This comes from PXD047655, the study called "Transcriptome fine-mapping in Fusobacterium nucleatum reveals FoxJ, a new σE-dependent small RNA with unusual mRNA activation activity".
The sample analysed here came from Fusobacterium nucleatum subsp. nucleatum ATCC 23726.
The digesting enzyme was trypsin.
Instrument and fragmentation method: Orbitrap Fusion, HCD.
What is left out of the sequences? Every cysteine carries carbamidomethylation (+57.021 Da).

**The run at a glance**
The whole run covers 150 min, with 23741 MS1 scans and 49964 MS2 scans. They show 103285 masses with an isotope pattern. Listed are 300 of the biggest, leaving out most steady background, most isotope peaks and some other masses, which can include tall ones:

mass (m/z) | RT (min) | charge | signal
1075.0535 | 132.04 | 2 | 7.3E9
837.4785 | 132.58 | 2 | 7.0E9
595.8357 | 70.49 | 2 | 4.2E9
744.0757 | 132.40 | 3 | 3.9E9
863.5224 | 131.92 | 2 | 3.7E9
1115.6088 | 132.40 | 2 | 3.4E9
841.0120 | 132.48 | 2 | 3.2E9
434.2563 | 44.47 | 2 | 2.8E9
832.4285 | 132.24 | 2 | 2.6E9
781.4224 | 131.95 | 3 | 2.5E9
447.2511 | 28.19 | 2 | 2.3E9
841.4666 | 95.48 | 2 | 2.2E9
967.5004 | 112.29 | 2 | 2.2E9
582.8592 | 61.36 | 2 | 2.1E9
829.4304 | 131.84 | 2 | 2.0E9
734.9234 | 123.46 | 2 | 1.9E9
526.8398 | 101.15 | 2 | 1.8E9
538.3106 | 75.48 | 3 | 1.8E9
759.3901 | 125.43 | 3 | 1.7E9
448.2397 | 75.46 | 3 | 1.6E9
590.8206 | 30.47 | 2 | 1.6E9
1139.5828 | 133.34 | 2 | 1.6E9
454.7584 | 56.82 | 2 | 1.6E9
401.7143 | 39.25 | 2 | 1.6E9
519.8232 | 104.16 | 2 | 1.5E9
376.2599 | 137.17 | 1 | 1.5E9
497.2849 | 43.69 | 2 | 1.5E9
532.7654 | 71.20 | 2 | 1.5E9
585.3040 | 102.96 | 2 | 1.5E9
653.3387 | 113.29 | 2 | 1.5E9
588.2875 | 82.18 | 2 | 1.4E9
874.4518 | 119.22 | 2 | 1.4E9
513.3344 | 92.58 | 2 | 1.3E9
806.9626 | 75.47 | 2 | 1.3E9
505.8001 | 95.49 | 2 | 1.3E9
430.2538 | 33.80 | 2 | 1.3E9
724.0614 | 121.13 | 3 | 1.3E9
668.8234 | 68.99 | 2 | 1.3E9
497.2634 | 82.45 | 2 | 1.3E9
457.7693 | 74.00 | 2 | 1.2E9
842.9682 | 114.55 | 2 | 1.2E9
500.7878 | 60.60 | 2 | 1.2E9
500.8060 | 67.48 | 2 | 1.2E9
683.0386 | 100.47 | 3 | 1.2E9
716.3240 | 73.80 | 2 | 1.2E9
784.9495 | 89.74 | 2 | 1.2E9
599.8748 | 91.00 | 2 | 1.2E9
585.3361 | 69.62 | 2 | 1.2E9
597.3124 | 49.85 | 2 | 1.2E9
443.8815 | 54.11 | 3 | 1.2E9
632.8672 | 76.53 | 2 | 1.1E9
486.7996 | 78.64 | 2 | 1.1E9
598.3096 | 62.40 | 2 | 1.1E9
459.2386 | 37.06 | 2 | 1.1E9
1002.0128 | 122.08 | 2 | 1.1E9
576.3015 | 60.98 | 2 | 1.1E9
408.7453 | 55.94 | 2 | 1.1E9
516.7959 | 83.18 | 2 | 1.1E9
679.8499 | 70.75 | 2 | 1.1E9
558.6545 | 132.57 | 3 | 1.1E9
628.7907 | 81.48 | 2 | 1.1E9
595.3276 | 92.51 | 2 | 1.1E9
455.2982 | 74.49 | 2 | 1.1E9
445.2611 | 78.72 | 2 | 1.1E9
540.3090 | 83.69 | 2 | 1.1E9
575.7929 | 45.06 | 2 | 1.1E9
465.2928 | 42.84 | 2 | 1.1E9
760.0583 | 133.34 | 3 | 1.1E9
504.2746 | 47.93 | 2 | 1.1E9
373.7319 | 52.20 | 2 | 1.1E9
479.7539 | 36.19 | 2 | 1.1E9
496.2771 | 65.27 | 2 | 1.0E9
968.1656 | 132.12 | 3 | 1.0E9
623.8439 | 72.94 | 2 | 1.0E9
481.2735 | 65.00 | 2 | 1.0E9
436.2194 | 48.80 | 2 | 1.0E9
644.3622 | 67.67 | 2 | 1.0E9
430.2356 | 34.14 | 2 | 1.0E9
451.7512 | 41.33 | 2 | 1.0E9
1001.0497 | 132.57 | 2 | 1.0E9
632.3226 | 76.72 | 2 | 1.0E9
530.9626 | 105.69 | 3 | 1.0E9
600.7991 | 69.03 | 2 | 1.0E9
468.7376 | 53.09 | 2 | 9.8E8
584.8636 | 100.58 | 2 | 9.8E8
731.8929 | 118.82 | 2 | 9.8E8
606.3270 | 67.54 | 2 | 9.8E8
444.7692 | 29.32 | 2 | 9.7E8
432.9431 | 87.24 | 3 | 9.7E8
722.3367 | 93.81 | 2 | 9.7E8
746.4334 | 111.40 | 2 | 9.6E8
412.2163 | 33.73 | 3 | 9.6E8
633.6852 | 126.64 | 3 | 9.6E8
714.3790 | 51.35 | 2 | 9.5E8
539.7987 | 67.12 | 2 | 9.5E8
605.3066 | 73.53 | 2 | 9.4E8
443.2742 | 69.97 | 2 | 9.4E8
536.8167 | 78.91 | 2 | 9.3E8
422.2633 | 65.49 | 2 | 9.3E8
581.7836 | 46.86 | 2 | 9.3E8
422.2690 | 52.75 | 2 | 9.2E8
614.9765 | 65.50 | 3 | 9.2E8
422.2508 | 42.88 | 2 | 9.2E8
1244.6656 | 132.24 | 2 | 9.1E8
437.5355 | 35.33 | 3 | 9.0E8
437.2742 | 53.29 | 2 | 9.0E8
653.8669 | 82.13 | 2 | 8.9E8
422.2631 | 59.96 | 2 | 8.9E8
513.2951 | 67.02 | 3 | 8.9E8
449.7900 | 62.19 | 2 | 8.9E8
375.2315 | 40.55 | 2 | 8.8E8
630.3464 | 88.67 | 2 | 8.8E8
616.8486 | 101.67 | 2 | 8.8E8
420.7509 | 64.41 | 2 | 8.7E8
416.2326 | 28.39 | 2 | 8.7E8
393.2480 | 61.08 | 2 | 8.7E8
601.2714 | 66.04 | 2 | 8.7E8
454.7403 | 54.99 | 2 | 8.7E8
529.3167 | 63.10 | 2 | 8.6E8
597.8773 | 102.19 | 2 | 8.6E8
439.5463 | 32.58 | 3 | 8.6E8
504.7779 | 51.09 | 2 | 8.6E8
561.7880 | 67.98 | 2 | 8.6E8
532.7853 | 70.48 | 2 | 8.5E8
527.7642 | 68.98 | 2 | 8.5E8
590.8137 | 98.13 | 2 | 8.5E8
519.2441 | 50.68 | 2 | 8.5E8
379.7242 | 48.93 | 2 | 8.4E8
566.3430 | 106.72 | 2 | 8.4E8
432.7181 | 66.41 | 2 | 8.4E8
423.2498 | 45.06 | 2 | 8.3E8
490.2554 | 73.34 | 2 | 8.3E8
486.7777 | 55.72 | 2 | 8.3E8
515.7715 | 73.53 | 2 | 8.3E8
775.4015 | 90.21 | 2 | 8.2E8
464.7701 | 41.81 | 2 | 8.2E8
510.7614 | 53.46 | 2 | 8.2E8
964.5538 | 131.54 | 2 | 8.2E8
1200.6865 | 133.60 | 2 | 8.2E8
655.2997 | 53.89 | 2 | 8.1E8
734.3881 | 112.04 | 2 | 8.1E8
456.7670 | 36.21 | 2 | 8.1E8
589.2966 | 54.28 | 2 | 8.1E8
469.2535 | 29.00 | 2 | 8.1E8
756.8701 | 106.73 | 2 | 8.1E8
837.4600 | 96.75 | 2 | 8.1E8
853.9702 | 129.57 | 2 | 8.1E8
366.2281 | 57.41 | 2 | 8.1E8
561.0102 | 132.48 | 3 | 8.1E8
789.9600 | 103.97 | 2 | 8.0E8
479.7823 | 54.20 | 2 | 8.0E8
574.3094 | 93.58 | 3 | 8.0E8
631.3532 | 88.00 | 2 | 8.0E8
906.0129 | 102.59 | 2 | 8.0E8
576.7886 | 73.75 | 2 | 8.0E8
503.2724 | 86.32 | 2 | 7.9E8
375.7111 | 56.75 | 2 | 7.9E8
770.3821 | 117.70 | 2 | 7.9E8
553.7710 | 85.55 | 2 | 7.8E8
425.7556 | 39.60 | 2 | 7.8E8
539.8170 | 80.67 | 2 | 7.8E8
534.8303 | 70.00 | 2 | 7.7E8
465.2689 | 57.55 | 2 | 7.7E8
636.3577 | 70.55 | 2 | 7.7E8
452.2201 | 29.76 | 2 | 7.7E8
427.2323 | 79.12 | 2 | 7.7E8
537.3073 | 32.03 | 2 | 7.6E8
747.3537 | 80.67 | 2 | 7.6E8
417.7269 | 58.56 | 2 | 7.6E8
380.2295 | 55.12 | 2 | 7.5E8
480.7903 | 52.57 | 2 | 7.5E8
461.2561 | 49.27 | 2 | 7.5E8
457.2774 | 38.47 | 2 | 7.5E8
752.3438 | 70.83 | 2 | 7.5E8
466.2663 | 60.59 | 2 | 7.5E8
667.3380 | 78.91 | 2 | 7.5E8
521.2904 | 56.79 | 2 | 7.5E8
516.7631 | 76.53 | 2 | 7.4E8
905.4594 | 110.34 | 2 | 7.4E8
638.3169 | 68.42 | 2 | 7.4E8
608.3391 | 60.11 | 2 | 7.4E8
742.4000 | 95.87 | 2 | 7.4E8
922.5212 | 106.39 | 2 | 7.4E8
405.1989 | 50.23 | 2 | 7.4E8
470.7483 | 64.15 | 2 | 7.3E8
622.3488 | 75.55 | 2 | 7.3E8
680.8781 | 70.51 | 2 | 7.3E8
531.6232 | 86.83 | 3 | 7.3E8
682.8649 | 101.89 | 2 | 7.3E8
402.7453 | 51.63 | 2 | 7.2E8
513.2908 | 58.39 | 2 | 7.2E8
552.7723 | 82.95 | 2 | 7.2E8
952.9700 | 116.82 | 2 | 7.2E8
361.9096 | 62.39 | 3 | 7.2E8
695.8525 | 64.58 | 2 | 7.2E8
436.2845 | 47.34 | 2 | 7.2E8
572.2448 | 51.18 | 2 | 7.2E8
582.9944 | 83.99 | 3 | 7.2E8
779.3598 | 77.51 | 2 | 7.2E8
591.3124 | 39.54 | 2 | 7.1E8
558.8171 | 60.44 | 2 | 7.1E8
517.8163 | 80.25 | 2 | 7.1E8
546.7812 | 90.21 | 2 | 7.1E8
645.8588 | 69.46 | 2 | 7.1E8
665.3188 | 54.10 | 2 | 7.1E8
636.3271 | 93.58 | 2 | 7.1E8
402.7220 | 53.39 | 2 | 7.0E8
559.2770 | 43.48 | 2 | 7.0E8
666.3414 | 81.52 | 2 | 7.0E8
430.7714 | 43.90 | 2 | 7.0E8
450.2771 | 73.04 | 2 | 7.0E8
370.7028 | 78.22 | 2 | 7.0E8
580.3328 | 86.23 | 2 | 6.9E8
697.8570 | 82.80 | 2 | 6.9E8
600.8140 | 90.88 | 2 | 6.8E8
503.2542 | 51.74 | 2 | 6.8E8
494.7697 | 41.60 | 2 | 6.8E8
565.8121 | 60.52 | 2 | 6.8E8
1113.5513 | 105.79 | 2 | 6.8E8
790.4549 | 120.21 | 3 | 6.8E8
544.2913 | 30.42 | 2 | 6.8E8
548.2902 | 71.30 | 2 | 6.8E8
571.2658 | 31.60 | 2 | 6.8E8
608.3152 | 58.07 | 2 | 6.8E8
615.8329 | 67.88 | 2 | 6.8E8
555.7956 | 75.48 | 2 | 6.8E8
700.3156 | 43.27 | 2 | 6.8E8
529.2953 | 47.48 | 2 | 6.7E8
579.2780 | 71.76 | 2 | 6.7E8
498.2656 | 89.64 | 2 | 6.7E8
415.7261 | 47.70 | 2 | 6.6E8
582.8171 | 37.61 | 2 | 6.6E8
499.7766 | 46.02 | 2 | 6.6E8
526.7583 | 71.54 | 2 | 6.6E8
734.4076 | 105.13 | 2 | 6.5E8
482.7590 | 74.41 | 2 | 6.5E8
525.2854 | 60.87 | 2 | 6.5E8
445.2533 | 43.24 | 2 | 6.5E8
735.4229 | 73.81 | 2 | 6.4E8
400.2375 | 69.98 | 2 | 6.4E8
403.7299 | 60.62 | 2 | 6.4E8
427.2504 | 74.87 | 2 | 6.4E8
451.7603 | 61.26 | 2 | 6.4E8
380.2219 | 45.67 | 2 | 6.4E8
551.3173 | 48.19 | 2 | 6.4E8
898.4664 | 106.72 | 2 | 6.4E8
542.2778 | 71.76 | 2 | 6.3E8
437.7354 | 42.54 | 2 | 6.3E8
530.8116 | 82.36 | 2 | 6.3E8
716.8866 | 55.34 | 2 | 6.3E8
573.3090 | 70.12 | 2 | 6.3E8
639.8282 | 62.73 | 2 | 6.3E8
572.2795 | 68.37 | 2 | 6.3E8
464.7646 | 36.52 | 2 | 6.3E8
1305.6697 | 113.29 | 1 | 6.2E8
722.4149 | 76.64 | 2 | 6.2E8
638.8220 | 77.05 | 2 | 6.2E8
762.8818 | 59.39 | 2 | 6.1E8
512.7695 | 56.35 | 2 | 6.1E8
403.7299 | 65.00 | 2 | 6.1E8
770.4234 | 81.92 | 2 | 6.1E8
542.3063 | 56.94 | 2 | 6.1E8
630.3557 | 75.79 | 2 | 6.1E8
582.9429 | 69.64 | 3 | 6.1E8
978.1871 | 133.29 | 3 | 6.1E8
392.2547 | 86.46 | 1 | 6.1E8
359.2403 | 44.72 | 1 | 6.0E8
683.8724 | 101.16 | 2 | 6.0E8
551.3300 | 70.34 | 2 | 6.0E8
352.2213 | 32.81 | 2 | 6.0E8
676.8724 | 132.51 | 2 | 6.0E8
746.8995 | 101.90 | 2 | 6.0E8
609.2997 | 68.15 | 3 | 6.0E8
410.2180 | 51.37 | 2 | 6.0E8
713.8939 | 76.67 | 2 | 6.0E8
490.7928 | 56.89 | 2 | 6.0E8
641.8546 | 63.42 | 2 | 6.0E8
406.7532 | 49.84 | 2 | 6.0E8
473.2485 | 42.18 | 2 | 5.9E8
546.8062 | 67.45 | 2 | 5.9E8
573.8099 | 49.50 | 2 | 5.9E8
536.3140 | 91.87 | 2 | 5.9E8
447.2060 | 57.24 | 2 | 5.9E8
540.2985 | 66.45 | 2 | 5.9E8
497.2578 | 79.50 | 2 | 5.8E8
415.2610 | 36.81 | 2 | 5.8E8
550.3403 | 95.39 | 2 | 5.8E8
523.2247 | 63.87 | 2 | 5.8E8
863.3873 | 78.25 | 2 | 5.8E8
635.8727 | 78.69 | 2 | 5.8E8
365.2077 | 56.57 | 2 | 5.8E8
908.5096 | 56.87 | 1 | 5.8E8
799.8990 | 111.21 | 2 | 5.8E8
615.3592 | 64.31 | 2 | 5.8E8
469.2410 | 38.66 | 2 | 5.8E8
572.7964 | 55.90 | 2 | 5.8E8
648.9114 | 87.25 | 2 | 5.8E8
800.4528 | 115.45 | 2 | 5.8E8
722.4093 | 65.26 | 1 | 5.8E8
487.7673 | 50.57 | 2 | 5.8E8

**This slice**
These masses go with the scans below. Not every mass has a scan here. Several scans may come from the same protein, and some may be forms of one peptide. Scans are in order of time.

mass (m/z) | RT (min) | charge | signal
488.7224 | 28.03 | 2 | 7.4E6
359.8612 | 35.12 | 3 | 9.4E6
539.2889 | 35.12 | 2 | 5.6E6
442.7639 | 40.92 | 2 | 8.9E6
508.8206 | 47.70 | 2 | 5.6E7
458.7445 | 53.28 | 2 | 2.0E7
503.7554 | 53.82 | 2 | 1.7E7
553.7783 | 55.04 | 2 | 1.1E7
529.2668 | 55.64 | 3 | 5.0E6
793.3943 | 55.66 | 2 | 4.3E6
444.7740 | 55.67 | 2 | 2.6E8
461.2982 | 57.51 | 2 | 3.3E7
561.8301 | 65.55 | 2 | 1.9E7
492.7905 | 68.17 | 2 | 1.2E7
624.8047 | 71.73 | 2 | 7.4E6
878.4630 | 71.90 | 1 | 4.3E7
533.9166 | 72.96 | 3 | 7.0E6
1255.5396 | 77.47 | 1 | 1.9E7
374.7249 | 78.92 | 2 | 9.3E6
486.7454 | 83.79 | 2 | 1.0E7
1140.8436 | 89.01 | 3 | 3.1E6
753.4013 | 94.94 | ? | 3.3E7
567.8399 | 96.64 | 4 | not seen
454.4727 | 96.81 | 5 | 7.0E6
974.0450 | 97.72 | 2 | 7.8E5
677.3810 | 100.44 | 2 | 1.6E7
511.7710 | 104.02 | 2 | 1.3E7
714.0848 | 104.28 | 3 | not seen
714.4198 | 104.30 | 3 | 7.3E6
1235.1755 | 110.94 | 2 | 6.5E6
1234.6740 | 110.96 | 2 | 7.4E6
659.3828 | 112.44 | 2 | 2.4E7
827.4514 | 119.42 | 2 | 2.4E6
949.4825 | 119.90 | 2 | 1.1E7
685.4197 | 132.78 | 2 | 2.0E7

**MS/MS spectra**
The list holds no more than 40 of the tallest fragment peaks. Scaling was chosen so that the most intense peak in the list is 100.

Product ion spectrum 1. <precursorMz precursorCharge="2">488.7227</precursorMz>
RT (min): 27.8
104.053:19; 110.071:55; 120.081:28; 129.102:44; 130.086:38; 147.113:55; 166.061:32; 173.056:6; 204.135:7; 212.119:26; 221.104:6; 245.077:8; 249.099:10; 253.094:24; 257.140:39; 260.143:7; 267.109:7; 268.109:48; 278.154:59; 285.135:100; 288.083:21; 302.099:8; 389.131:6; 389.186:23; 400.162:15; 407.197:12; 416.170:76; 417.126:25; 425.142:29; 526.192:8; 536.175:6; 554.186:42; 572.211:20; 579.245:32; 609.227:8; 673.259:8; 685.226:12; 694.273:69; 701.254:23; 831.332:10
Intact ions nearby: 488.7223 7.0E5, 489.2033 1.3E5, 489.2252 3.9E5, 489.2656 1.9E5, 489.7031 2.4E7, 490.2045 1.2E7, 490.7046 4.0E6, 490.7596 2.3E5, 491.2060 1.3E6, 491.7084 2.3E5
Explained peaks: 110.07: immonium H | 129.10: y1-H2O | 130.09: y1-NH3 | 147.11: y1 | 204.14: y2 | 249.10: b2-H2O | 267.11: b2 | 288.08: int. DDG | 416.17: y4-H2O | 579.25: y5-H2O
Plausible peptides:
1. EHIYDDGK (confidence 0.90)

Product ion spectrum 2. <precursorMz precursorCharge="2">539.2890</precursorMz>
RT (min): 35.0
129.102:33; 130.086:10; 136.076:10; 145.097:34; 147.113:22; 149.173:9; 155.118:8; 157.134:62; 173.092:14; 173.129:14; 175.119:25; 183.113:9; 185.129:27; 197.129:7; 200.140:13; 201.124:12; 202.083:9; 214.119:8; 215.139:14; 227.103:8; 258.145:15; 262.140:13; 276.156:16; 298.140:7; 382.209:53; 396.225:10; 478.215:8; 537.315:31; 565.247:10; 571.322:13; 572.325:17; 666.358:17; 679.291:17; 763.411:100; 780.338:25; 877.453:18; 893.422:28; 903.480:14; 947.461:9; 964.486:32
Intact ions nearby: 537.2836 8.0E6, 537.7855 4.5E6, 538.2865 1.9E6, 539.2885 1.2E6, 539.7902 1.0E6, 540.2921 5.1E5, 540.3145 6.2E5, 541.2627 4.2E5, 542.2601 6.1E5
Explained peaks: 136.08: immonium Y | 173.13: a2 | 175.12: y1 | 183.11: b2-H2O | 201.12: b2 | 202.08: int. SN | 227.10: int. PE | 298.14: b3-NH3 | 382.21: y6++ | 537.32: y4 | 666.36: y5 | 763.41: y6 | 877.45: y7 | 947.46: y8-NH3 | 964.49: y8
Plausible peptides:
1. ISNPEAYKR (confidence 0.99)
Likely also present: AILTNSSDEK/2 at m/z 539.27, with 147.11: y1 | 185.13: b2 | 276.16: y2 | 478.22: y4 | 565.25: y5 | 679.29: y6 | 780.34: y7 | 893.42: y8

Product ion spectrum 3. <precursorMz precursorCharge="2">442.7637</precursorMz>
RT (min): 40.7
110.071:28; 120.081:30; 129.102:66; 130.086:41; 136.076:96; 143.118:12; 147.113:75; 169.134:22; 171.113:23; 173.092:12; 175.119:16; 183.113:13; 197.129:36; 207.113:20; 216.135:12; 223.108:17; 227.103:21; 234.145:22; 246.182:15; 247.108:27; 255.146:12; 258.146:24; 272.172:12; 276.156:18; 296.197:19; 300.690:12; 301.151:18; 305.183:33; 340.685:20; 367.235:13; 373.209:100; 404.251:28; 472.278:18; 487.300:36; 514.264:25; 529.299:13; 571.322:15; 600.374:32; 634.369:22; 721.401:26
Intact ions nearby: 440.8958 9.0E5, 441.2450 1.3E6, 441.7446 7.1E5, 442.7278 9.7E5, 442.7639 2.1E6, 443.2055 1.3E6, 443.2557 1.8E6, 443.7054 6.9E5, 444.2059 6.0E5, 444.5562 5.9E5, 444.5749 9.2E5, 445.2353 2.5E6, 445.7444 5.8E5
Explained peaks: 129.10: y1-H2O | 130.09: y1-NH3 | 143.12: a2 | 147.11: y1 | 171.11: b2 | 216.14: y2-H2O | 234.15: y2 | 258.15: int. VAS | 296.20: int. PVV | 300.69: y6++ | 305.18: y3 | 367.24: int. PVVA | 404.25: y4 | 600.37: y6
Plausible peptides:
1. LGNPVVASK (confidence 0.99)

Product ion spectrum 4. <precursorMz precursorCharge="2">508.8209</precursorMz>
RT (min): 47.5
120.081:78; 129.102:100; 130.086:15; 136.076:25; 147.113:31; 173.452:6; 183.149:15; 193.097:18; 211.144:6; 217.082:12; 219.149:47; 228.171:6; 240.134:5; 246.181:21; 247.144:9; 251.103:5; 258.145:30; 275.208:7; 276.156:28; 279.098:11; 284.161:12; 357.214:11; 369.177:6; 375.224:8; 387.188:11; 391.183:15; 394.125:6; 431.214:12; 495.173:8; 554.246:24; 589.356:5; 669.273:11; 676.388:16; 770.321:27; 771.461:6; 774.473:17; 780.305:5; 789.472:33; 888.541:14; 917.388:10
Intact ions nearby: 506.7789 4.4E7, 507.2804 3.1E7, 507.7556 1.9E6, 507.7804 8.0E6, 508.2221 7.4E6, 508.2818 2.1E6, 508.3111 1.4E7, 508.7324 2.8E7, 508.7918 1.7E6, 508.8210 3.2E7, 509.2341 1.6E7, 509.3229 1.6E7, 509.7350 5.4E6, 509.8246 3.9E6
Explained peaks: 129.10: y1-H2O | 130.09: y1-NH3 | 147.11: y1 | 211.14: b2-NH3 | 228.17: b2 | 246.18: y2 | 357.21: y3-H2O | 375.22: y3 | 431.21: int. STIE | 589.36: y5 | 676.39: y6 | 771.46: b7 | 789.47: y7 | 888.54: y8
Plausible peptides:
1. KVLSTIEVK (confidence 0.50)
2. KVLSTLEVK (confidence 0.50)
Mass alone cannot separate the I and L versions.
Likely also present: VFTDYDEK/2 at m/z 508.73, with 247.14: b2 | 276.16: y2 | 391.18: y3 | 554.25: y4 | 669.27: y5 | 770.32: y6 | 917.39: y7

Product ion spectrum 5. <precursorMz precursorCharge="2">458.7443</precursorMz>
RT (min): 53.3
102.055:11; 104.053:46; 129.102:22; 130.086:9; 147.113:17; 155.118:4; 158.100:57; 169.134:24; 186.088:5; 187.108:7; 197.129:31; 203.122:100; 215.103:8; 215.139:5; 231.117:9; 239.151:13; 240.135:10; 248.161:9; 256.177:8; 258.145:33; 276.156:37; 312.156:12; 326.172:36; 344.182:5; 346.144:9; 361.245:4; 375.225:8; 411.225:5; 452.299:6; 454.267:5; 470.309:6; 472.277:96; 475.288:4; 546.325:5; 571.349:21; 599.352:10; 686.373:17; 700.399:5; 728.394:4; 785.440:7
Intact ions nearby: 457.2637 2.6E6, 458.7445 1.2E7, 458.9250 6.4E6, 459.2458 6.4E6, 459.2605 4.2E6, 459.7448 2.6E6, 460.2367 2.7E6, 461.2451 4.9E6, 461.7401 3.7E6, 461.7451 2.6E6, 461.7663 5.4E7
Explained peaks: 102.06: immonium E | 104.05: immonium M | 129.10: y1-H2O | 130.09: y1-NH3 | 147.11: y1 | 169.13: int. VP-CO | 187.11: int. VD-CO | 197.13: int. VP | 203.12: a2 | 215.10: int. VD | 231.12: b2 | 258.15: y2-H2O | 276.16: y2 | 312.16: int. DVP | 326.17: int. PVE | 346.14: b3 | 375.23: y3 | 411.23: int. VDVP | 454.27: y4-H2O | 472.28: y4 | 571.35: y5 | 686.37: y6 | 785.44: y7
Plausible peptides:
1. MVDVPVEK (confidence 0.99)
Likely also present: VRLTEETANLTK/3 at m/z 458.92, with 248.16: y2 | 256.18: b2 | 361.25: y3 | 470.31: b4 | 475.29: y4 | 546.33: y5 | 599.35: b5 | 728.39: b6

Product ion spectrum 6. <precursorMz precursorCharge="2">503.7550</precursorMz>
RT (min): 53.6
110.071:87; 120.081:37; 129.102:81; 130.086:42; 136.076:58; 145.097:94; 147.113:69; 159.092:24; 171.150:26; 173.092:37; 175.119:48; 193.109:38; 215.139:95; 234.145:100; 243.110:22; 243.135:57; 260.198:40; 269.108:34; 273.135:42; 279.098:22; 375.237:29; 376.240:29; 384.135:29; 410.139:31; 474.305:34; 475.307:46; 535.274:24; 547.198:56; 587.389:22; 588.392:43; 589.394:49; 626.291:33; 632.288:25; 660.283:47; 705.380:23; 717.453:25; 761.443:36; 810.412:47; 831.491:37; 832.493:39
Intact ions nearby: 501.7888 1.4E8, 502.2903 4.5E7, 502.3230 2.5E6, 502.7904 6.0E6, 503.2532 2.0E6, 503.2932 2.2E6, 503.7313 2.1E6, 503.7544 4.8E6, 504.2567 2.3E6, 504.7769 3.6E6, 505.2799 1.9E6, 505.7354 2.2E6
Explained peaks: 110.07: immonium H | 129.10: y1-H2O | 130.09: y1-NH3 | 136.08: immonium Y | 147.11: y1 | 234.15: y2 | 269.11: b2 | 384.14: b3 | 410.14: int. MDY | 547.20: b4 | 632.29: a5 | 660.28: b5
Plausible peptides:
1. HMDYLISK (confidence 0.99)

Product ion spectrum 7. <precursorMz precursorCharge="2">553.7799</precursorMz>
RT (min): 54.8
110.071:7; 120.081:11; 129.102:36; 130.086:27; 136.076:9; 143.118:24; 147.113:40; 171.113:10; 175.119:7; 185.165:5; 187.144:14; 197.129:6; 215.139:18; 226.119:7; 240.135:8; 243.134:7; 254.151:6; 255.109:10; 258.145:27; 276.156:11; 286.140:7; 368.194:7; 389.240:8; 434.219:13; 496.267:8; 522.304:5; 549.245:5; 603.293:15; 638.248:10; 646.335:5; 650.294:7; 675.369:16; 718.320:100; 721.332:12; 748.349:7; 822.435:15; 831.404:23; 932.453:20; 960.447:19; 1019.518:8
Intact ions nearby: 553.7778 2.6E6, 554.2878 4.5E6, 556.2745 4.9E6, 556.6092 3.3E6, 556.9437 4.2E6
Explained peaks: 129.10: y1-H2O | 130.09: y1-NH3 | 147.11: y1 | 215.14: int. LE-CO | 243.13: int. LE | 255.11: b2-NH3 | 258.15: y2-H2O | 276.16: y2 | 368.19: b3-NH3 | 389.24: y3 | 496.27: y8++ | 603.29: b5 | 718.32: b6 | 831.40: b7 | 932.45: a8 | 960.45: b8
Plausible peptides:
1. DRLMSDLEK (confidence 0.99)

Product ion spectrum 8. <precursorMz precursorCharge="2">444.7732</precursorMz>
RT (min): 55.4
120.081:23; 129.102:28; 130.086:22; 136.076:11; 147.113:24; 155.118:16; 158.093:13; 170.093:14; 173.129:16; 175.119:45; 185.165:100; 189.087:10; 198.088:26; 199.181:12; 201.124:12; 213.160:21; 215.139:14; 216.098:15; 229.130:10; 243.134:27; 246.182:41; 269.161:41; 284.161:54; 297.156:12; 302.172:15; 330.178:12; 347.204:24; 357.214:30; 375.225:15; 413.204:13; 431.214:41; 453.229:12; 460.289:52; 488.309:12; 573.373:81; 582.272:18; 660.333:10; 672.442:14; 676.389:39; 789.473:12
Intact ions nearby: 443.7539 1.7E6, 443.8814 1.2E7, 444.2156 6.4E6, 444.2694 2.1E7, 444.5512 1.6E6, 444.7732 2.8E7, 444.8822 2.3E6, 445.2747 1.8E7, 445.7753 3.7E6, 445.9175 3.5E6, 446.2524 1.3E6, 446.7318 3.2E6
Explained peaks: 129.10: y1-H2O | 130.09: y1-NH3 | 147.11: y1 | 185.17: a2 | 213.16: b2 | 246.18: y2 | 284.16: int. LST-H2O | 302.17: int. LST | 357.21: y3-H2O | 375.23: y3 | 431.21: int. STIE | 488.31: y4 | 676.39: y6 | 789.47: y7
Plausible peptides:
1. VLSTIEVK (confidence 0.50)
2. VLSTLEVK (confidence 0.50)
Mass alone cannot separate the I and L versions.
Likely also present: GGTVLLTAR/2 at m/z 444.27, with 175.12: y1 | 216.10: b3 | 347.20: y3 | 460.29: y4 | 573.37: y5 | 672.44: y6

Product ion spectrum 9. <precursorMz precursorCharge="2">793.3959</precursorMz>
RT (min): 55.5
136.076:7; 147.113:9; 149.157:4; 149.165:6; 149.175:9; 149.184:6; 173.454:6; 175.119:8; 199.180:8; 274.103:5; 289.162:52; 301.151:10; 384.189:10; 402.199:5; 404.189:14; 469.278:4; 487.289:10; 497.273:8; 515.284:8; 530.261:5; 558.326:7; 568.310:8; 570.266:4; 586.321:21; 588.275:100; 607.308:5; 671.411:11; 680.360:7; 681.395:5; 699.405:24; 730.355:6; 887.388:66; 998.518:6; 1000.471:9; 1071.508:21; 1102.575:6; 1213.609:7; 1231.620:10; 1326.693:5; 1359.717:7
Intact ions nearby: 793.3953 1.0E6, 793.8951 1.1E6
Explained peaks: 175.12: y1 | 274.10: int. GDT | 289.16: y3 | 301.15: b3 | 384.19: b4-H2O | 402.20: b4 | 404.19: y4 | 487.29: a5 | 497.27: b5-H2O | 515.28: b5 | 558.33: a6 | 568.31: b6-H2O | 570.27: y6-H2O | 586.32: b6 | 588.28: y6 | 671.41: a7 | 681.40: b7-H2O | 699.41: b7 | 887.39: y9 | 998.52: b10 | 1000.47: y10 | 1071.51: y11
Plausible peptides:
1. KGDTIAIPSDPSN(deam)GGR (confidence 0.99)

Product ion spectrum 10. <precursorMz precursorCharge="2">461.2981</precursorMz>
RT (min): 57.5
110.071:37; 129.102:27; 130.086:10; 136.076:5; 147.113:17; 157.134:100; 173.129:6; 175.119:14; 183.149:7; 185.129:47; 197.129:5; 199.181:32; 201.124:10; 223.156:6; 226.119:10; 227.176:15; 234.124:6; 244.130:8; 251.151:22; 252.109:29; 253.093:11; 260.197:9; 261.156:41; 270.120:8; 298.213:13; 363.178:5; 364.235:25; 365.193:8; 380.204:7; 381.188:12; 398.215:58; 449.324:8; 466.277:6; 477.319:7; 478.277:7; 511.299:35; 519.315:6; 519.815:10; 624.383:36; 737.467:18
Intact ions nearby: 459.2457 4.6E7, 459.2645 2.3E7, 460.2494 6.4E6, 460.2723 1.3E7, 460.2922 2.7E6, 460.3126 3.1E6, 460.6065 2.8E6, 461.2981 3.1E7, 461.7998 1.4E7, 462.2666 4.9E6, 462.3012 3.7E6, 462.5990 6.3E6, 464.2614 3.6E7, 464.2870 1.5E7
Explained peaks: 110.07: immonium H | 129.10: y1-H2O | 130.09: y1-NH3 | 147.11: y1 | 157.13: a2 | 185.13: b2 | 199.18: int. LI-CO | 223.16: int. LH-CO | 227.18: int. LI | 244.13: y2-NH3 | 251.15: int. LH | 252.11: int. HN | 261.16: y2 | 298.21: b3 | 364.24: int. LLH | 365.19: int. LHN | 380.20: y3-H2O | 381.19: y3-NH3 | 398.22: y3 | 477.32: int. ILLH | 478.28: int. LLHN | 511.30: y4 | 624.38: y5 | 737.47: y6
Plausible peptides:
1. ALILLHNK (confidence 0.99)

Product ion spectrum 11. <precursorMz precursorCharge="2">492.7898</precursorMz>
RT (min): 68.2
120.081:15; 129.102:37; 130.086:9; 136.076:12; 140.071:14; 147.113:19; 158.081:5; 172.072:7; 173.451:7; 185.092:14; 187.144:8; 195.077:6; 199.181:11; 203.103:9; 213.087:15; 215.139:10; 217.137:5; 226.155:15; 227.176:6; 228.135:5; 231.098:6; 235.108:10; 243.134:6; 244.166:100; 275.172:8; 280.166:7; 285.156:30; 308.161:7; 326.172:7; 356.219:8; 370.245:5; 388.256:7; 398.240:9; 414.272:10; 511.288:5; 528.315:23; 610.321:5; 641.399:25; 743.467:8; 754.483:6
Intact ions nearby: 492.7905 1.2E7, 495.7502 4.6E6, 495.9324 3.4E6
Explained peaks: 129.10: y1-H2O | 130.09: y1-NH3 | 147.11: y1 | 172.07: int. NG | 187.14: int. TI-CO | 199.18: int. II-CO | 203.10: a2 | 213.09: b2-H2O | 215.14: int. TI | 226.16: y2-H2O | 227.18: int. II | 228.14: int. IN | 231.10: b2 | 244.17: y2 | 285.16: int. ING | 326.17: b3-H2O | 398.24: int. IING | 414.27: y4 | 511.29: y5-NH3 | 528.32: y5 | 610.32: b6-H2O | 641.40: y6 | 754.48: y7
Plausible peptides:
1. ETIINGLPK (confidence 0.99)

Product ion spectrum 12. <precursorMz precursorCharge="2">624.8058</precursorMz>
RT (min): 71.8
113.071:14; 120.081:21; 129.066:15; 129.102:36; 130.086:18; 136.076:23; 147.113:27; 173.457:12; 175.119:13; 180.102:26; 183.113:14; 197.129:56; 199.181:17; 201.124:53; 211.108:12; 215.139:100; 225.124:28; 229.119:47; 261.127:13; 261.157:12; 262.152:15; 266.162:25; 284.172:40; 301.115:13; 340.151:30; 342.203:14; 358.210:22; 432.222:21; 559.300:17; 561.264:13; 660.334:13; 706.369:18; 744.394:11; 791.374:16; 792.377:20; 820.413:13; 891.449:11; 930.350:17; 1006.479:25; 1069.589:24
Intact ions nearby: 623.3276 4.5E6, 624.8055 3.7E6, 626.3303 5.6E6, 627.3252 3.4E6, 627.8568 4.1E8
Explained peaks: 120.08: immonium F | 129.10: y1-H2O | 130.09: y1-NH3 | 147.11: y1 | 215.14: a2 | 225.12: b2-H2O | 266.16: y2-H2O | 284.17: y2 | 301.12: int. DAN | 340.15: b3-H2O | 559.30: y4 | 706.37: y5 | 820.41: y6 | 891.45: y7 | 1006.48: y8
Plausible peptides:
1. EIDANFFQHK (confidence 0.99)

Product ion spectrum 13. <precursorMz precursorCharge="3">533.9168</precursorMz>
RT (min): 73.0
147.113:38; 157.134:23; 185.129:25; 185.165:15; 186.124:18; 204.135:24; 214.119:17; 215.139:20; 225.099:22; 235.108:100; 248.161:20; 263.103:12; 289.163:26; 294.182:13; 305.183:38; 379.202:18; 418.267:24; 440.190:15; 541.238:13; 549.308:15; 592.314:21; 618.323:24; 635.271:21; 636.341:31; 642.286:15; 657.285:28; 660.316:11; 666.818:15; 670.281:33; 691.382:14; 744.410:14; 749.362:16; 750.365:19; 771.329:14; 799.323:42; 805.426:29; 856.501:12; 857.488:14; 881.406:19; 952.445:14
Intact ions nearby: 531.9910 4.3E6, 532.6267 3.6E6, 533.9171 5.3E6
Explained peaks: 147.11: y1 | 186.12: y2-H2O | 204.14: y2 | 305.18: y3 | 418.27: y4 | 440.19: b4-H2O | 541.24: b5-H2O | 549.31: y5 | 618.32: y6-H2O | 636.34: y6 | 670.28: b6-H2O | 799.32: b7-H2O
Plausible peptides:
1. EDGRTEEFSMLTGK (confidence 0.90)

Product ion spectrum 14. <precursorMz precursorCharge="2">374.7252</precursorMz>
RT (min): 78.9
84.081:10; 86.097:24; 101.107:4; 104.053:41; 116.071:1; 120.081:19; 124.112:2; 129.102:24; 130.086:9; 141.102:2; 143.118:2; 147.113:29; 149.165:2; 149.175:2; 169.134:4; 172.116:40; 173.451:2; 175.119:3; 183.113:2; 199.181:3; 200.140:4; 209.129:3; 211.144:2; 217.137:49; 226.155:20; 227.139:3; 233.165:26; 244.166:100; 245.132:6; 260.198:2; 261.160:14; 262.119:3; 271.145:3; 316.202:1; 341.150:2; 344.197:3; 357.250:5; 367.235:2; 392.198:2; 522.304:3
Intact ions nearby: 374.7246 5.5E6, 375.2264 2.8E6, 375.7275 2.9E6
Explained peaks: none
Plausible peptides: no reliable match

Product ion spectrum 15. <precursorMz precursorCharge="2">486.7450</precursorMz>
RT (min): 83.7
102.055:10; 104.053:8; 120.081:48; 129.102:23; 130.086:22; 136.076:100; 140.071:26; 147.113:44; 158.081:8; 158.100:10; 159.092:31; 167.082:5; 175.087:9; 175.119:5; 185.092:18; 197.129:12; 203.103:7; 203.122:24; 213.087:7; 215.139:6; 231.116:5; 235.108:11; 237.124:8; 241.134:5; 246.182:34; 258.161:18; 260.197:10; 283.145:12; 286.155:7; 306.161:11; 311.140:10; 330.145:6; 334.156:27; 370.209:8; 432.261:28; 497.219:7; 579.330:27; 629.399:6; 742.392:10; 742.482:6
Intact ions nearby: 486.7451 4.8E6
Explained peaks: 102.06: a1 | 120.08: immonium F | 129.10: y1-H2O | 130.09: y1-NH3 | 136.08: immonium Y | 147.11: y1 | 159.09: immonium W | 203.10: a2 | 213.09: b2-H2O | 246.18: y2 | 258.16: int. WV-CO | 283.15: int. YF-CO | 286.16: int. WV | 306.16: int. FW-CO | 311.14: int. YF | 334.16: int. FW | 432.26: y3 | 497.22: int. YFW | 579.33: y4 | 742.39: y5
Plausible peptides:
1. ETYFWVK (confidence 0.95)

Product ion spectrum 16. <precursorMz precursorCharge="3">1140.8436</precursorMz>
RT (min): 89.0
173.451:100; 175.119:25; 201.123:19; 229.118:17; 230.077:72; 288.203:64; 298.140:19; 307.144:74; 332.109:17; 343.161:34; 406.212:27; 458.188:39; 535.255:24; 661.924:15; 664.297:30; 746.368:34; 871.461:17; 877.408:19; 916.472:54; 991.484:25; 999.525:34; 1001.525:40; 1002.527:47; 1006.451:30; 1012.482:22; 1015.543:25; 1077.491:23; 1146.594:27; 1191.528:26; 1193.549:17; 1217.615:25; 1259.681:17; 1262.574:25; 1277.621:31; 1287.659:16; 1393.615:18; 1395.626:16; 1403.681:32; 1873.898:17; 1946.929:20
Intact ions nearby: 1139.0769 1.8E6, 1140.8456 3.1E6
Explained peaks: 230.08: b2 | 307.14: y2 | 343.16: b3 | 406.21: y3 | 458.19: b4 | 535.26: y4 | 664.30: y5 | 877.41: y7 | 1006.45: y8 | 1077.49: y9 | 1191.53: y10 | 1262.57: y11 | 1393.62: y12
Plausible peptides:
1. DNLDVNYPDRPISNYSYMANAENVEEVCK at M+1 (confidence 0.70)
2. DNLDVN(deam)YPDRPISNYSYMANAENVEEVCK (confidence 0.10)
3. DNLDVNYPDRPISN(deam)YSYMANAENVEEVCK (confidence 0.10)
Deamidation and a 13C precursor both add about 1 Da.

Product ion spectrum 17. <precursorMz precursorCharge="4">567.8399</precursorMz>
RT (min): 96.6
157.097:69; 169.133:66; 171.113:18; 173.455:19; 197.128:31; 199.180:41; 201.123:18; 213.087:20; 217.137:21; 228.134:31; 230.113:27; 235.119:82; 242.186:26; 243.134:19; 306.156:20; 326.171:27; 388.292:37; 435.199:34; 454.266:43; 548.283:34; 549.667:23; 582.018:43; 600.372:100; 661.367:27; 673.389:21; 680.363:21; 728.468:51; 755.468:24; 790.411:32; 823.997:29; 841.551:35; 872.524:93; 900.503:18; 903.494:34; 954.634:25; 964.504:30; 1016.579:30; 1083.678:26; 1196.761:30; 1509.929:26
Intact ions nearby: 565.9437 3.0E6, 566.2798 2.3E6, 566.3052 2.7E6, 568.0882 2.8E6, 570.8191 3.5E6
Explained peaks: 157.10: b2 | 169.13: int. PV-CO | 197.13: int. PV | 213.09: int. PD | 228.13: b3 | 230.11: int. GAT | 235.12: int. PH | 242.19: int. IK | 243.13: int. EI | 306.16: int. PHA | 326.17: int. PDL | 388.29: y3 | 435.20: int. PHAE | 454.27: int. IKPD | 548.28: int. PHAEI | 549.67: y14+++ | 582.02: y15+++ | 600.37: y5 | 661.37: int. PHAEIL | 728.47: y6 | 755.47: y13++ | 824.00: y14++ | 841.55: y7 | 872.52: y15++ | 954.63: y8 | 1083.68: y9 | 1196.76: y10 | 1509.93: y13
Plausible peptides:
1. VGATPVPHAEILELIKPDLKK (confidence 0.99)

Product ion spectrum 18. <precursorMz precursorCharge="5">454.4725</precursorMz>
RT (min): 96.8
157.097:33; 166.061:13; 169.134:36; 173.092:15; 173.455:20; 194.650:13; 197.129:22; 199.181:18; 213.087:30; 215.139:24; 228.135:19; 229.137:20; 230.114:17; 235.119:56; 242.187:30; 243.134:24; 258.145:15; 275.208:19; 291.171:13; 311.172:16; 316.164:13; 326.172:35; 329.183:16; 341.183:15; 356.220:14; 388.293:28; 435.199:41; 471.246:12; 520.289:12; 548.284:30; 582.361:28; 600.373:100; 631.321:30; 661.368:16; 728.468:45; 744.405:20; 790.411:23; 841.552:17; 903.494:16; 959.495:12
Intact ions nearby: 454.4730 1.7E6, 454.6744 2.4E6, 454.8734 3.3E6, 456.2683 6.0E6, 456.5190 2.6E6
Same neutral mass as scan 17, in a different charge state and at about the same time. The peaks in common include scan 17's b2, b3, y3, y5, y6 and y7.
Explained peaks: 157.10: b2 | 194.65: y3++ | 228.14: b3 | 230.11: int. GAT | 275.21: y2 | 311.17: b4-H2O | 326.17: int. PDL | 329.18: b4 | 341.18: int. KPD | 356.22: int. EIL | 388.29: y3 | 435.20: int. PHAE | 471.25: b10-H2O++ | 548.28: int. PHAEI | 582.36: y5-H2O | 600.37: y5 | 631.32: int. PVPHAE | 661.37: int. PHAEIL | 728.47: y6 | 841.55: y7 | 959.50: b10
Plausible peptides:
1. VGATPVPHAEILELIKPDLKK (confidence 0.90)

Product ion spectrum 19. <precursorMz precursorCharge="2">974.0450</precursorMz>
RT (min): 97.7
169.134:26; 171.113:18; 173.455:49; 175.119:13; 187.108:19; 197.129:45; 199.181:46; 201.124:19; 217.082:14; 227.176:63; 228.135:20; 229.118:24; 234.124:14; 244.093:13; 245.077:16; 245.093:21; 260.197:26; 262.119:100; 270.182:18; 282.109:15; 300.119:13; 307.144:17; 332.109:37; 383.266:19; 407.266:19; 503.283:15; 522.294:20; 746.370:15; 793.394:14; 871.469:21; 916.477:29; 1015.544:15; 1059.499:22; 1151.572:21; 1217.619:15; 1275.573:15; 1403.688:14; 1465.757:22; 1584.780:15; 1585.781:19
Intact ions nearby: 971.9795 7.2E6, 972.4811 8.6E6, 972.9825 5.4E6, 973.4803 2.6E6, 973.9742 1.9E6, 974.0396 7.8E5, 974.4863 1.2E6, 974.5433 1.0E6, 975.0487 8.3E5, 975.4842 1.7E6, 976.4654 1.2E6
Explained peaks: 199.18: a2 | 227.18: b2 | 260.20: y2 | 270.18: int. LVG | 383.27: b4 | 407.27: y3 | 522.29: y4 | 1465.76: y13
Plausible peptides:
1. ILVGVGSTNKDEVIDFIK (confidence 0.90)

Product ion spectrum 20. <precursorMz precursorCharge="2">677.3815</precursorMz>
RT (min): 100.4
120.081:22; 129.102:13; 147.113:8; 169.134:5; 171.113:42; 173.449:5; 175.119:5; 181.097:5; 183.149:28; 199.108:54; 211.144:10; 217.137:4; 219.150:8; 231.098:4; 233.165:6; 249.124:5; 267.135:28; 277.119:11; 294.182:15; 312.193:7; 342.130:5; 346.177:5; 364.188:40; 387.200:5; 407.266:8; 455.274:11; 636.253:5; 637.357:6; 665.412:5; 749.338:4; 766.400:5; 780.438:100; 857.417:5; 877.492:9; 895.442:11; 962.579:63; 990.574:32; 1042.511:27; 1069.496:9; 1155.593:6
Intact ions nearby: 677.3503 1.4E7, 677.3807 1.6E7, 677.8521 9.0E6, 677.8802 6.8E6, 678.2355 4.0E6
Explained peaks: 120.08: immonium F | 249.12: y2-H2O | 267.14: y2 | 346.18: y3-H2O | 364.19: y3 | 455.27: b4 | 665.41: b6 | 780.44: b7 | 877.49: b8 | 962.58: a9 | 990.57: b9
Plausible peptides:
1. ANLRPIDPIPTF (confidence 0.99)
Likely also present: TPIFEETELFK/2 at m/z 677.35, with 147.11: y1 | 199.11: b2 | 294.18: y2 | 312.19: b3 | 407.27: y3 | 637.36: y5 | 766.40: y6 | 895.44: y7 | 1042.51: y8 | 1155.59: y9

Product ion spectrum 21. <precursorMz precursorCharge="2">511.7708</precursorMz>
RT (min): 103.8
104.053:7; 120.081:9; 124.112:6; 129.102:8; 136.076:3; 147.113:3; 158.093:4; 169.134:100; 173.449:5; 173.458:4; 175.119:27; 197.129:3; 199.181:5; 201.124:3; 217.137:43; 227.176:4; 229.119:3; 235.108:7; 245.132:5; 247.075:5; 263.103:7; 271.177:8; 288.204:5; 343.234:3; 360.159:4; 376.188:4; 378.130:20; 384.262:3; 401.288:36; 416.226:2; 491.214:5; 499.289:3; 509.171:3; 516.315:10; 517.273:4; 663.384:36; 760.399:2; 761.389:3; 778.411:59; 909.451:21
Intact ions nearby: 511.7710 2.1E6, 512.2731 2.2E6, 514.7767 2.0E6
Explained peaks: 104.05: immonium M | 120.08: immonium F | 158.09: y1-NH3 | 175.12: y1 | 199.18: int. LL-CO | 201.12: int. DL-CO | 217.14: a2 | 227.18: int. LL | 229.12: int. DL | 235.11: int. DF-CO | 245.13: b2 | 247.08: int. MD | 263.10: int. DF | 271.18: y2-NH3 | 288.20: y2 | 360.16: b3 | 376.19: int. FDL | 378.13: int. DFD | 384.26: y3-NH3 | 401.29: y3 | 491.21: int. DFDL | 499.29: y4-NH3 | 509.17: int. MDFD | 516.32: y4 | 663.38: y5 | 760.40: y6-H2O | 761.39: y6-NH3 | 778.41: y6 | 909.45: y7
Plausible peptides:
1. LMDFDLLR (confidence 0.99)

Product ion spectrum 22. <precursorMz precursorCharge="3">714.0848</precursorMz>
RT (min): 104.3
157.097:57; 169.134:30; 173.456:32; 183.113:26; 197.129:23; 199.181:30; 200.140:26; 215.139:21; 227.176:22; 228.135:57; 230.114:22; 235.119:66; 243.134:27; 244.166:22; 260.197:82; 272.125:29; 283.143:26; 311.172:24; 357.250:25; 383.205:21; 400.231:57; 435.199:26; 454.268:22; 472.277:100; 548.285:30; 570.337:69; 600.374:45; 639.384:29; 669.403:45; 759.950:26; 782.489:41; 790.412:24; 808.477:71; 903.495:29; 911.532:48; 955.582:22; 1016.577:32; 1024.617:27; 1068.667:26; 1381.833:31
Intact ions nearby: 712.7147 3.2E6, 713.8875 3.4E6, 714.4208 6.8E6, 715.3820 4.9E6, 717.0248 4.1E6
Against scan 18, the neutral mass is about 128.09 Da lighter. Recurring here: scan 18's b2 and b3. Shifted by that mass: scan 18's y3 to 260.20 (y2 here), y5 to 472.28 (y4 here), y6 to 600.37 (y5 here).
Explained peaks: 157.10: b2 | 169.13: int. PV-CO | 197.13: int. PV | 199.18: int. IL-CO | 200.14: a3 | 215.14: int. EI-CO | 227.18: int. IL | 228.14: b3 | 230.11: int. GAT | 235.12: int. PH | 243.13: int. EI | 260.20: y2 | 311.17: b4-H2O | 435.20: int. PHAE | 454.27: y4-H2O | 472.28: y4 | 548.29: int. PHAEI | 600.37: y5 | 759.95: y13++ | 808.48: y14++ | 955.58: y8 | 1068.67: y9 | 1381.83: y12
Plausible peptides:
1. VGATPVPHAEILELIKPDLK (confidence 0.99)
Likely also present: AAEMLELVGIPGAR/2 at m/z 713.89, with 272.13: b3 | 400.23: y4 | 570.34: y6 | 669.40: y7 | 782.49: y8 | 911.53: y9 | 1024.62: y10

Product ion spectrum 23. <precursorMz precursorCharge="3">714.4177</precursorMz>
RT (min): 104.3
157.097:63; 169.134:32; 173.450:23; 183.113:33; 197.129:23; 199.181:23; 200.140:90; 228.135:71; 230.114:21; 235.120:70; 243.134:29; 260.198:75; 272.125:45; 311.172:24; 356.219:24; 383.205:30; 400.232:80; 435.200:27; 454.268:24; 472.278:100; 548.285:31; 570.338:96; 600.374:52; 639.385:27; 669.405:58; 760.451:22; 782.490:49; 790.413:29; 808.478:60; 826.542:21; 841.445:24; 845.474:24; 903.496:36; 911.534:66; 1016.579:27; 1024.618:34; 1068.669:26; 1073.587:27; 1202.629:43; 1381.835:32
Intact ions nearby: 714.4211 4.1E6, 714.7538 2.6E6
Explained peaks: 157.10: b2 | 200.14: a3 | 228.14: b3 | 230.11: int. GAT | 260.20: y2 | 311.17: b4-H2O | 356.22: int. EIL | 435.20: int. PHAE | 454.27: y4-H2O | 472.28: y4 | 548.29: int. PHAEI | 600.37: y5 | 808.48: y14++ | 826.54: y7 | 1068.67: y9 | 1381.84: y12
Plausible peptides:
1. VGATPVPHAEILELIKPDLK at M+1 (confidence 0.90)

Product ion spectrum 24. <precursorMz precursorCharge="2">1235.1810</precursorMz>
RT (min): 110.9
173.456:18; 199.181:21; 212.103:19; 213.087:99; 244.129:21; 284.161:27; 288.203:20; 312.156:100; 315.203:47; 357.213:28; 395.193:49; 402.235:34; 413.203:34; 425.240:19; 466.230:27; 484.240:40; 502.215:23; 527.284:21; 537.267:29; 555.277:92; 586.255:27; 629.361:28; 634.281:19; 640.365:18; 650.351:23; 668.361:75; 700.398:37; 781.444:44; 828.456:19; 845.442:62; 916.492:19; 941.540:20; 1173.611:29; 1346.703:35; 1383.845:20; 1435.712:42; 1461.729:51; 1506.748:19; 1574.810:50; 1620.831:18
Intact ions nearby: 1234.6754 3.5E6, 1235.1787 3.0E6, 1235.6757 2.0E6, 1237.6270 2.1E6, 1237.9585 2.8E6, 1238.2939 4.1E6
Explained peaks: 199.18: a2 | 244.13: int. TAA | 312.16: int. PDV | 315.20: y3 | 357.21: int. TAAI | 402.24: y4 | 413.20: int. PDVT | 425.24: int. LPDV | 484.24: int. PDVTA | 555.28: int. PDVTAA | 629.36: y6 | 700.40: y7 | 781.44: b8 | 828.46: y8 | 941.54: y9 | 1346.70: y13 | 1461.73: y14 | 1574.81: y15
Plausible peptides:
1. ILPDVTAAIIN(deam)GNYALQANLSPAK at M+1 (confidence 0.90)

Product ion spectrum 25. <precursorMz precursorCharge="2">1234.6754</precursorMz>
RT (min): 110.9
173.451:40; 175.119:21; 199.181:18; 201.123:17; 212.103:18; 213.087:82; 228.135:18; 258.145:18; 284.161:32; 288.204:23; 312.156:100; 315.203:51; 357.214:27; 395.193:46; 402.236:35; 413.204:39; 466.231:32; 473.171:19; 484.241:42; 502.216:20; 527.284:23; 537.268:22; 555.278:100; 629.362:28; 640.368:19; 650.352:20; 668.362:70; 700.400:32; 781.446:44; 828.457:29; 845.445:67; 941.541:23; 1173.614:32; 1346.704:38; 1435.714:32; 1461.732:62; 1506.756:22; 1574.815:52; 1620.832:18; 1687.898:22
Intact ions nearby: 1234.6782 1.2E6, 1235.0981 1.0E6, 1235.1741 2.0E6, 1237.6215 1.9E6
Explained peaks: 199.18: a2 | 201.12: y2-NH3 | 312.16: int. PDV | 315.20: y3 | 357.21: int. TAAI | 402.24: y4 | 413.20: int. PDVT | 484.24: int. PDVTA | 555.28: int. PDVTAA | 629.36: y6 | 700.40: y7 | 781.45: b8 | 828.46: y8 | 941.54: y9 | 1346.70: y13 | 1461.73: y14 | 1574.82: y15 | 1687.90: y16
Plausible peptides:
1. ILPDVTAAIIN(deam)GNYALQANLSPAK (confidence 0.90)

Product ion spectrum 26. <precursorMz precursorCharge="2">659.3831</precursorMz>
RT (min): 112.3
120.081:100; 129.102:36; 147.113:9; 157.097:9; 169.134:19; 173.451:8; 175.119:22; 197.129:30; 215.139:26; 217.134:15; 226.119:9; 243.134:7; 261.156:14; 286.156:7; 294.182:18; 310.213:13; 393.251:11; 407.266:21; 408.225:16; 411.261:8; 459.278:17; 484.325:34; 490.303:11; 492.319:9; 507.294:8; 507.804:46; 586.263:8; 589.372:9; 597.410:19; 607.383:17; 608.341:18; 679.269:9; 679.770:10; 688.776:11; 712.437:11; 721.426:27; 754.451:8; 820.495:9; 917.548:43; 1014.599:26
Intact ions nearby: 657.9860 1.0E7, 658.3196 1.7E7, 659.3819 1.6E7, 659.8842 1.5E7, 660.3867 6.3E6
Explained peaks: 120.08: immonium F | 129.10: a2 | 147.11: y1 | 157.10: b2 | 169.13: int. PV-CO | 197.13: int. PV | 215.14: int. IT | 261.16: y2 | 286.16: b3-H2O | 294.18: int. PPV | 310.21: int. PVI | 407.27: int. PPVI | 408.23: y3 | 411.26: int. PVIT | 459.28: y8++ | 507.29: y4 | 507.80: y9++ | 607.38: int. PPVITV | 608.34: y5 | 721.43: y6 | 820.50: y7 | 917.55: y8 | 1014.60: y9
Plausible peptides:
1. GVFPPVITVFNK (confidence 0.99)

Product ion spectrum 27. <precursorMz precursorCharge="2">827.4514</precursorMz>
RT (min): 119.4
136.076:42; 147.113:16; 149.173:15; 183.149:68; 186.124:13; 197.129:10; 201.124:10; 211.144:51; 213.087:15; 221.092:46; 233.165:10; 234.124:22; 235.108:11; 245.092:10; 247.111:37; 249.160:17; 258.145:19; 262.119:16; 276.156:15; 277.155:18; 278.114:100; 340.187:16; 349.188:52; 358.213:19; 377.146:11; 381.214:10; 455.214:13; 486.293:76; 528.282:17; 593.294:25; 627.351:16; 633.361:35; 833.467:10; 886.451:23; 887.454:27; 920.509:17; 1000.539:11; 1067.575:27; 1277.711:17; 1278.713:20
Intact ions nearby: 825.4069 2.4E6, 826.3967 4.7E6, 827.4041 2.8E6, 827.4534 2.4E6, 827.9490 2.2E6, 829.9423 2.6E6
Explained peaks: 136.08: immonium Y | 147.11: y1 | 183.15: int. PI-CO | 197.13: int. VP | 201.12: int. TV | 211.14: int. PI | 221.09: b2 | 235.11: int. FS | 258.15: y2-H2O | 276.16: y2 | 278.11: b3 | 340.19: int. PIE | 358.21: int. PIF | 486.29: y4 | 633.36: y5 | 920.51: y8 | 1067.58: y9 | 1277.71: y11 | 1278.71: y11 M+1
Plausible peptides:
1. YGGVPIFSTVFPIEK (confidence 0.99)

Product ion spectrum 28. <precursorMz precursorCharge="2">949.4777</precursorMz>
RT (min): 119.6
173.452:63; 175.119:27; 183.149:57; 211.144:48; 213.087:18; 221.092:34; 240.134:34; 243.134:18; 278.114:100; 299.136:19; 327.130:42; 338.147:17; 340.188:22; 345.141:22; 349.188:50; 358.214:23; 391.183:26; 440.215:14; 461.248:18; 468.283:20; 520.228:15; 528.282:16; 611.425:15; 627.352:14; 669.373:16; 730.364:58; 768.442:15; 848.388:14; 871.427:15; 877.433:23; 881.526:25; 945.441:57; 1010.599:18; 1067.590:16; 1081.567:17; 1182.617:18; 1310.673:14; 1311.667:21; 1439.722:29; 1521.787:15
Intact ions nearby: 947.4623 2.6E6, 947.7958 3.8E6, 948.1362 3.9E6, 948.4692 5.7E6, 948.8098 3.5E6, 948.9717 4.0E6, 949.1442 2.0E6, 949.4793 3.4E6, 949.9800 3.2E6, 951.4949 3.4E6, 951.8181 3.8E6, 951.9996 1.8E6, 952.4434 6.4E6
Compared with scan 27, the neutral mass is about 244.05 Da heavier. Shared peaks include that scan's b2 and b3. Shifted by that mass: scan 27's y5 to 877.43 (y7 here), y11 to 1521.79 (y13 here).
Explained peaks: 221.09: b2 | 278.11: b3 | 340.19: int. PIE | 358.21: int. PIF | 391.18: y3 | 468.28: int. PIEK | 520.23: y4 | 730.36: y6 | 877.43: y7 | 1521.79: y13
Plausible peptides:
1. YGGVPIFSTVFPIEKED (confidence 0.90)
Likely also present: ESGAIEQDADIVAFLYR/2 at m/z 948.97, with 175.12: y1 | 345.14: b4 | 669.37: y5 | 768.44: y6 | 881.53: y7 | 1067.59: y9 | 1182.62: y10 | 1310.67: y11 | 1439.72: y12

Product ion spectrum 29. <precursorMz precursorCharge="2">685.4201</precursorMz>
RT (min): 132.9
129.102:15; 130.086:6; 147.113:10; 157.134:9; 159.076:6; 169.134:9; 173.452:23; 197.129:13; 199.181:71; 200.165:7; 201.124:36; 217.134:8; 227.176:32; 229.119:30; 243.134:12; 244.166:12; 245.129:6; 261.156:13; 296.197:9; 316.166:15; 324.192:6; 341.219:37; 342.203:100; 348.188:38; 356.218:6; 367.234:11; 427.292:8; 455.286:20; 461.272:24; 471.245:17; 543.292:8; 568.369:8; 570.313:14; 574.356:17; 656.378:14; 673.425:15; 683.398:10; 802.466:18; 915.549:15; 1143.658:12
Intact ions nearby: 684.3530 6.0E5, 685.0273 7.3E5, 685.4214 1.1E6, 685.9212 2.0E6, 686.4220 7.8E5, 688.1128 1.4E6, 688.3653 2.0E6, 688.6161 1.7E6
Explained peaks: 129.10: y1-H2O | 130.09: y1-NH3 | 147.11: y1 | 199.18: a2 | 201.12: int. LS | 227.18: b2 | 229.12: int. LD | 243.13: int. LE | 261.16: y2 | 324.19: b3-H2O | 342.20: b3 | 348.19: y3 | 356.22: int. LLE | 427.29: a4 | 455.29: b4 | 461.27: y4 | 471.25: int. DLLE | 568.37: b5 | 574.36: y5 | 673.43: y6 | 802.47: y7 | 915.55: y8 | 1143.66: y10
Plausible peptides:
1. LLDLLEVLLSNK (confidence 0.99)

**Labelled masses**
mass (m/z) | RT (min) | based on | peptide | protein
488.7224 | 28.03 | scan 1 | EHIYDDGK | ATPase AAA-type core domain-containing protein (D5REN2)
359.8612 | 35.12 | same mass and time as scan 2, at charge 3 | ISNPEAYKR | Peptidase, M23 family (D5RDZ3)
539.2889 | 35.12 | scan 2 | ISNPEAYKR | Peptidase, M23 family (D5RDZ3)
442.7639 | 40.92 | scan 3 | LGNPVVASK | Peptidase, M23 family (D5RDZ3)
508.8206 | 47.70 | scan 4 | KVLSTIEVK (I or L uncertain) | rpsT
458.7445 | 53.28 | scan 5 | MVDVPVEK | ATPase AAA-type core domain-containing protein (D5REN2)
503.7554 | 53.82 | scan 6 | HMDYLISK | dapA
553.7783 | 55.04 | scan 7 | DRLMSDLEK | ATPase AAA-type core domain-containing protein (D5REN2)
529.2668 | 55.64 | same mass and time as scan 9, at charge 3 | KGDTIAIPSDPSN(deam)GGR | metQ
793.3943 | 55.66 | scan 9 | KGDTIAIPSDPSN(deam)GGR | metQ
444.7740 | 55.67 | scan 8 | VLSTIEVK (I or L uncertain) | rpsT
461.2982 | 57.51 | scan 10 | ALILLHNK | metQ
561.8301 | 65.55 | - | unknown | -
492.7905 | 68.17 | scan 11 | ETIINGLPK | ATPase AAA-type core domain-containing protein (D5REN2)
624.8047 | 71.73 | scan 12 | EIDANFFQHK | metQ
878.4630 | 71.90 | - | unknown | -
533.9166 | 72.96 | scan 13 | EDGRTEEFSMLTGK | ATPase AAA-type core domain-containing protein (D5REN2)
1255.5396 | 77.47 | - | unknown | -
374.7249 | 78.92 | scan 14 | unknown | -
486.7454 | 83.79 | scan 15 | ETYFWVK | ATPase AAA-type core domain-containing protein (D5REN2)
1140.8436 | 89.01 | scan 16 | DNLDVNYPDRPISNYSYMANAENVEEVCK at M+1 (uncertain) | ATPase AAA-type core domain-containing protein (D5REN2)
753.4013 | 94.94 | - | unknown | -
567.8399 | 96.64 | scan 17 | VGATPVPHAEILELIKPDLKK | metQ
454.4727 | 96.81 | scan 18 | VGATPVPHAEILELIKPDLKK | metQ
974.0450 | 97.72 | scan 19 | ILVGVGSTNKDEVIDFIK | dapA
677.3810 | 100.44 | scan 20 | ANLRPIDPIPTF | Peptidase, M23 family (D5RDZ3)
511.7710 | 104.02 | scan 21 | LMDFDLLR | ATPase AAA-type core domain-containing protein (D5REN2)
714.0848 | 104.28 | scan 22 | VGATPVPHAEILELIKPDLK | metQ
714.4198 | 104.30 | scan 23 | VGATPVPHAEILELIKPDLK at M+1 | metQ
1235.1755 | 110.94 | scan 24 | ILPDVTAAIIN(deam)GNYALQANLSPAK at M+1 | metQ
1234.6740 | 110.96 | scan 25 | ILPDVTAAIIN(deam)GNYALQANLSPAK | metQ
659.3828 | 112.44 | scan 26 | GVFPPVITVFNK | dapA
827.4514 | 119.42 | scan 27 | YGGVPIFSTVFPIEK | ATPase AAA-type core domain-containing protein (D5REN2)
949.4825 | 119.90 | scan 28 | YGGVPIFSTVFPIEKED | ATPase AAA-type core domain-containing protein (D5REN2)
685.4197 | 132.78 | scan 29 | LLDLLEVLLSNK | ATPase AAA-type core domain-containing protein (D5REN2)

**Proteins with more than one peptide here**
- Scans 1, 5, 7, 11, 13, 15, 16, 21, 27, 28 and 29: 11 peptides of ATPase AAA-type core domain-containing protein (HMPREF0397_1667, D5REN2). These scans cover residues 17-30, 36-43, 72-80, 205-240, 254-261, 272-280, 343-354, 399-406 and 446-462 of its 462 residues.
- Scans 2, 3 and 20: 3 peptides of Peptidase, M23 family (HMPREF0397_1428, D5RDZ3). These scans cover residues 289-297, 332-340 and 408-419 of its 419 residues.
- Scans 4 and 8: 2 peptides of Small ribosomal subunit protein bS20 (rpsT, Q8RHW1). These scans cover residues 34-42 of its 90 residues.
- Scans 6, 19 and 26: 3 peptides of Dihydrodipicolinate synthetase family (dapA, D5RB61). These scans cover residues 6-17, 29-36 and 75-92 of its 298 residues.
- Scans 9, 10, 12, 17, 18, 22, 23, 24 and 25: 6 peptides of NLPA lipoprotein (metQ, D5RAR6). These scans cover residues 27-47, 71-80, 120-143 and 181-204 of its 261 residues.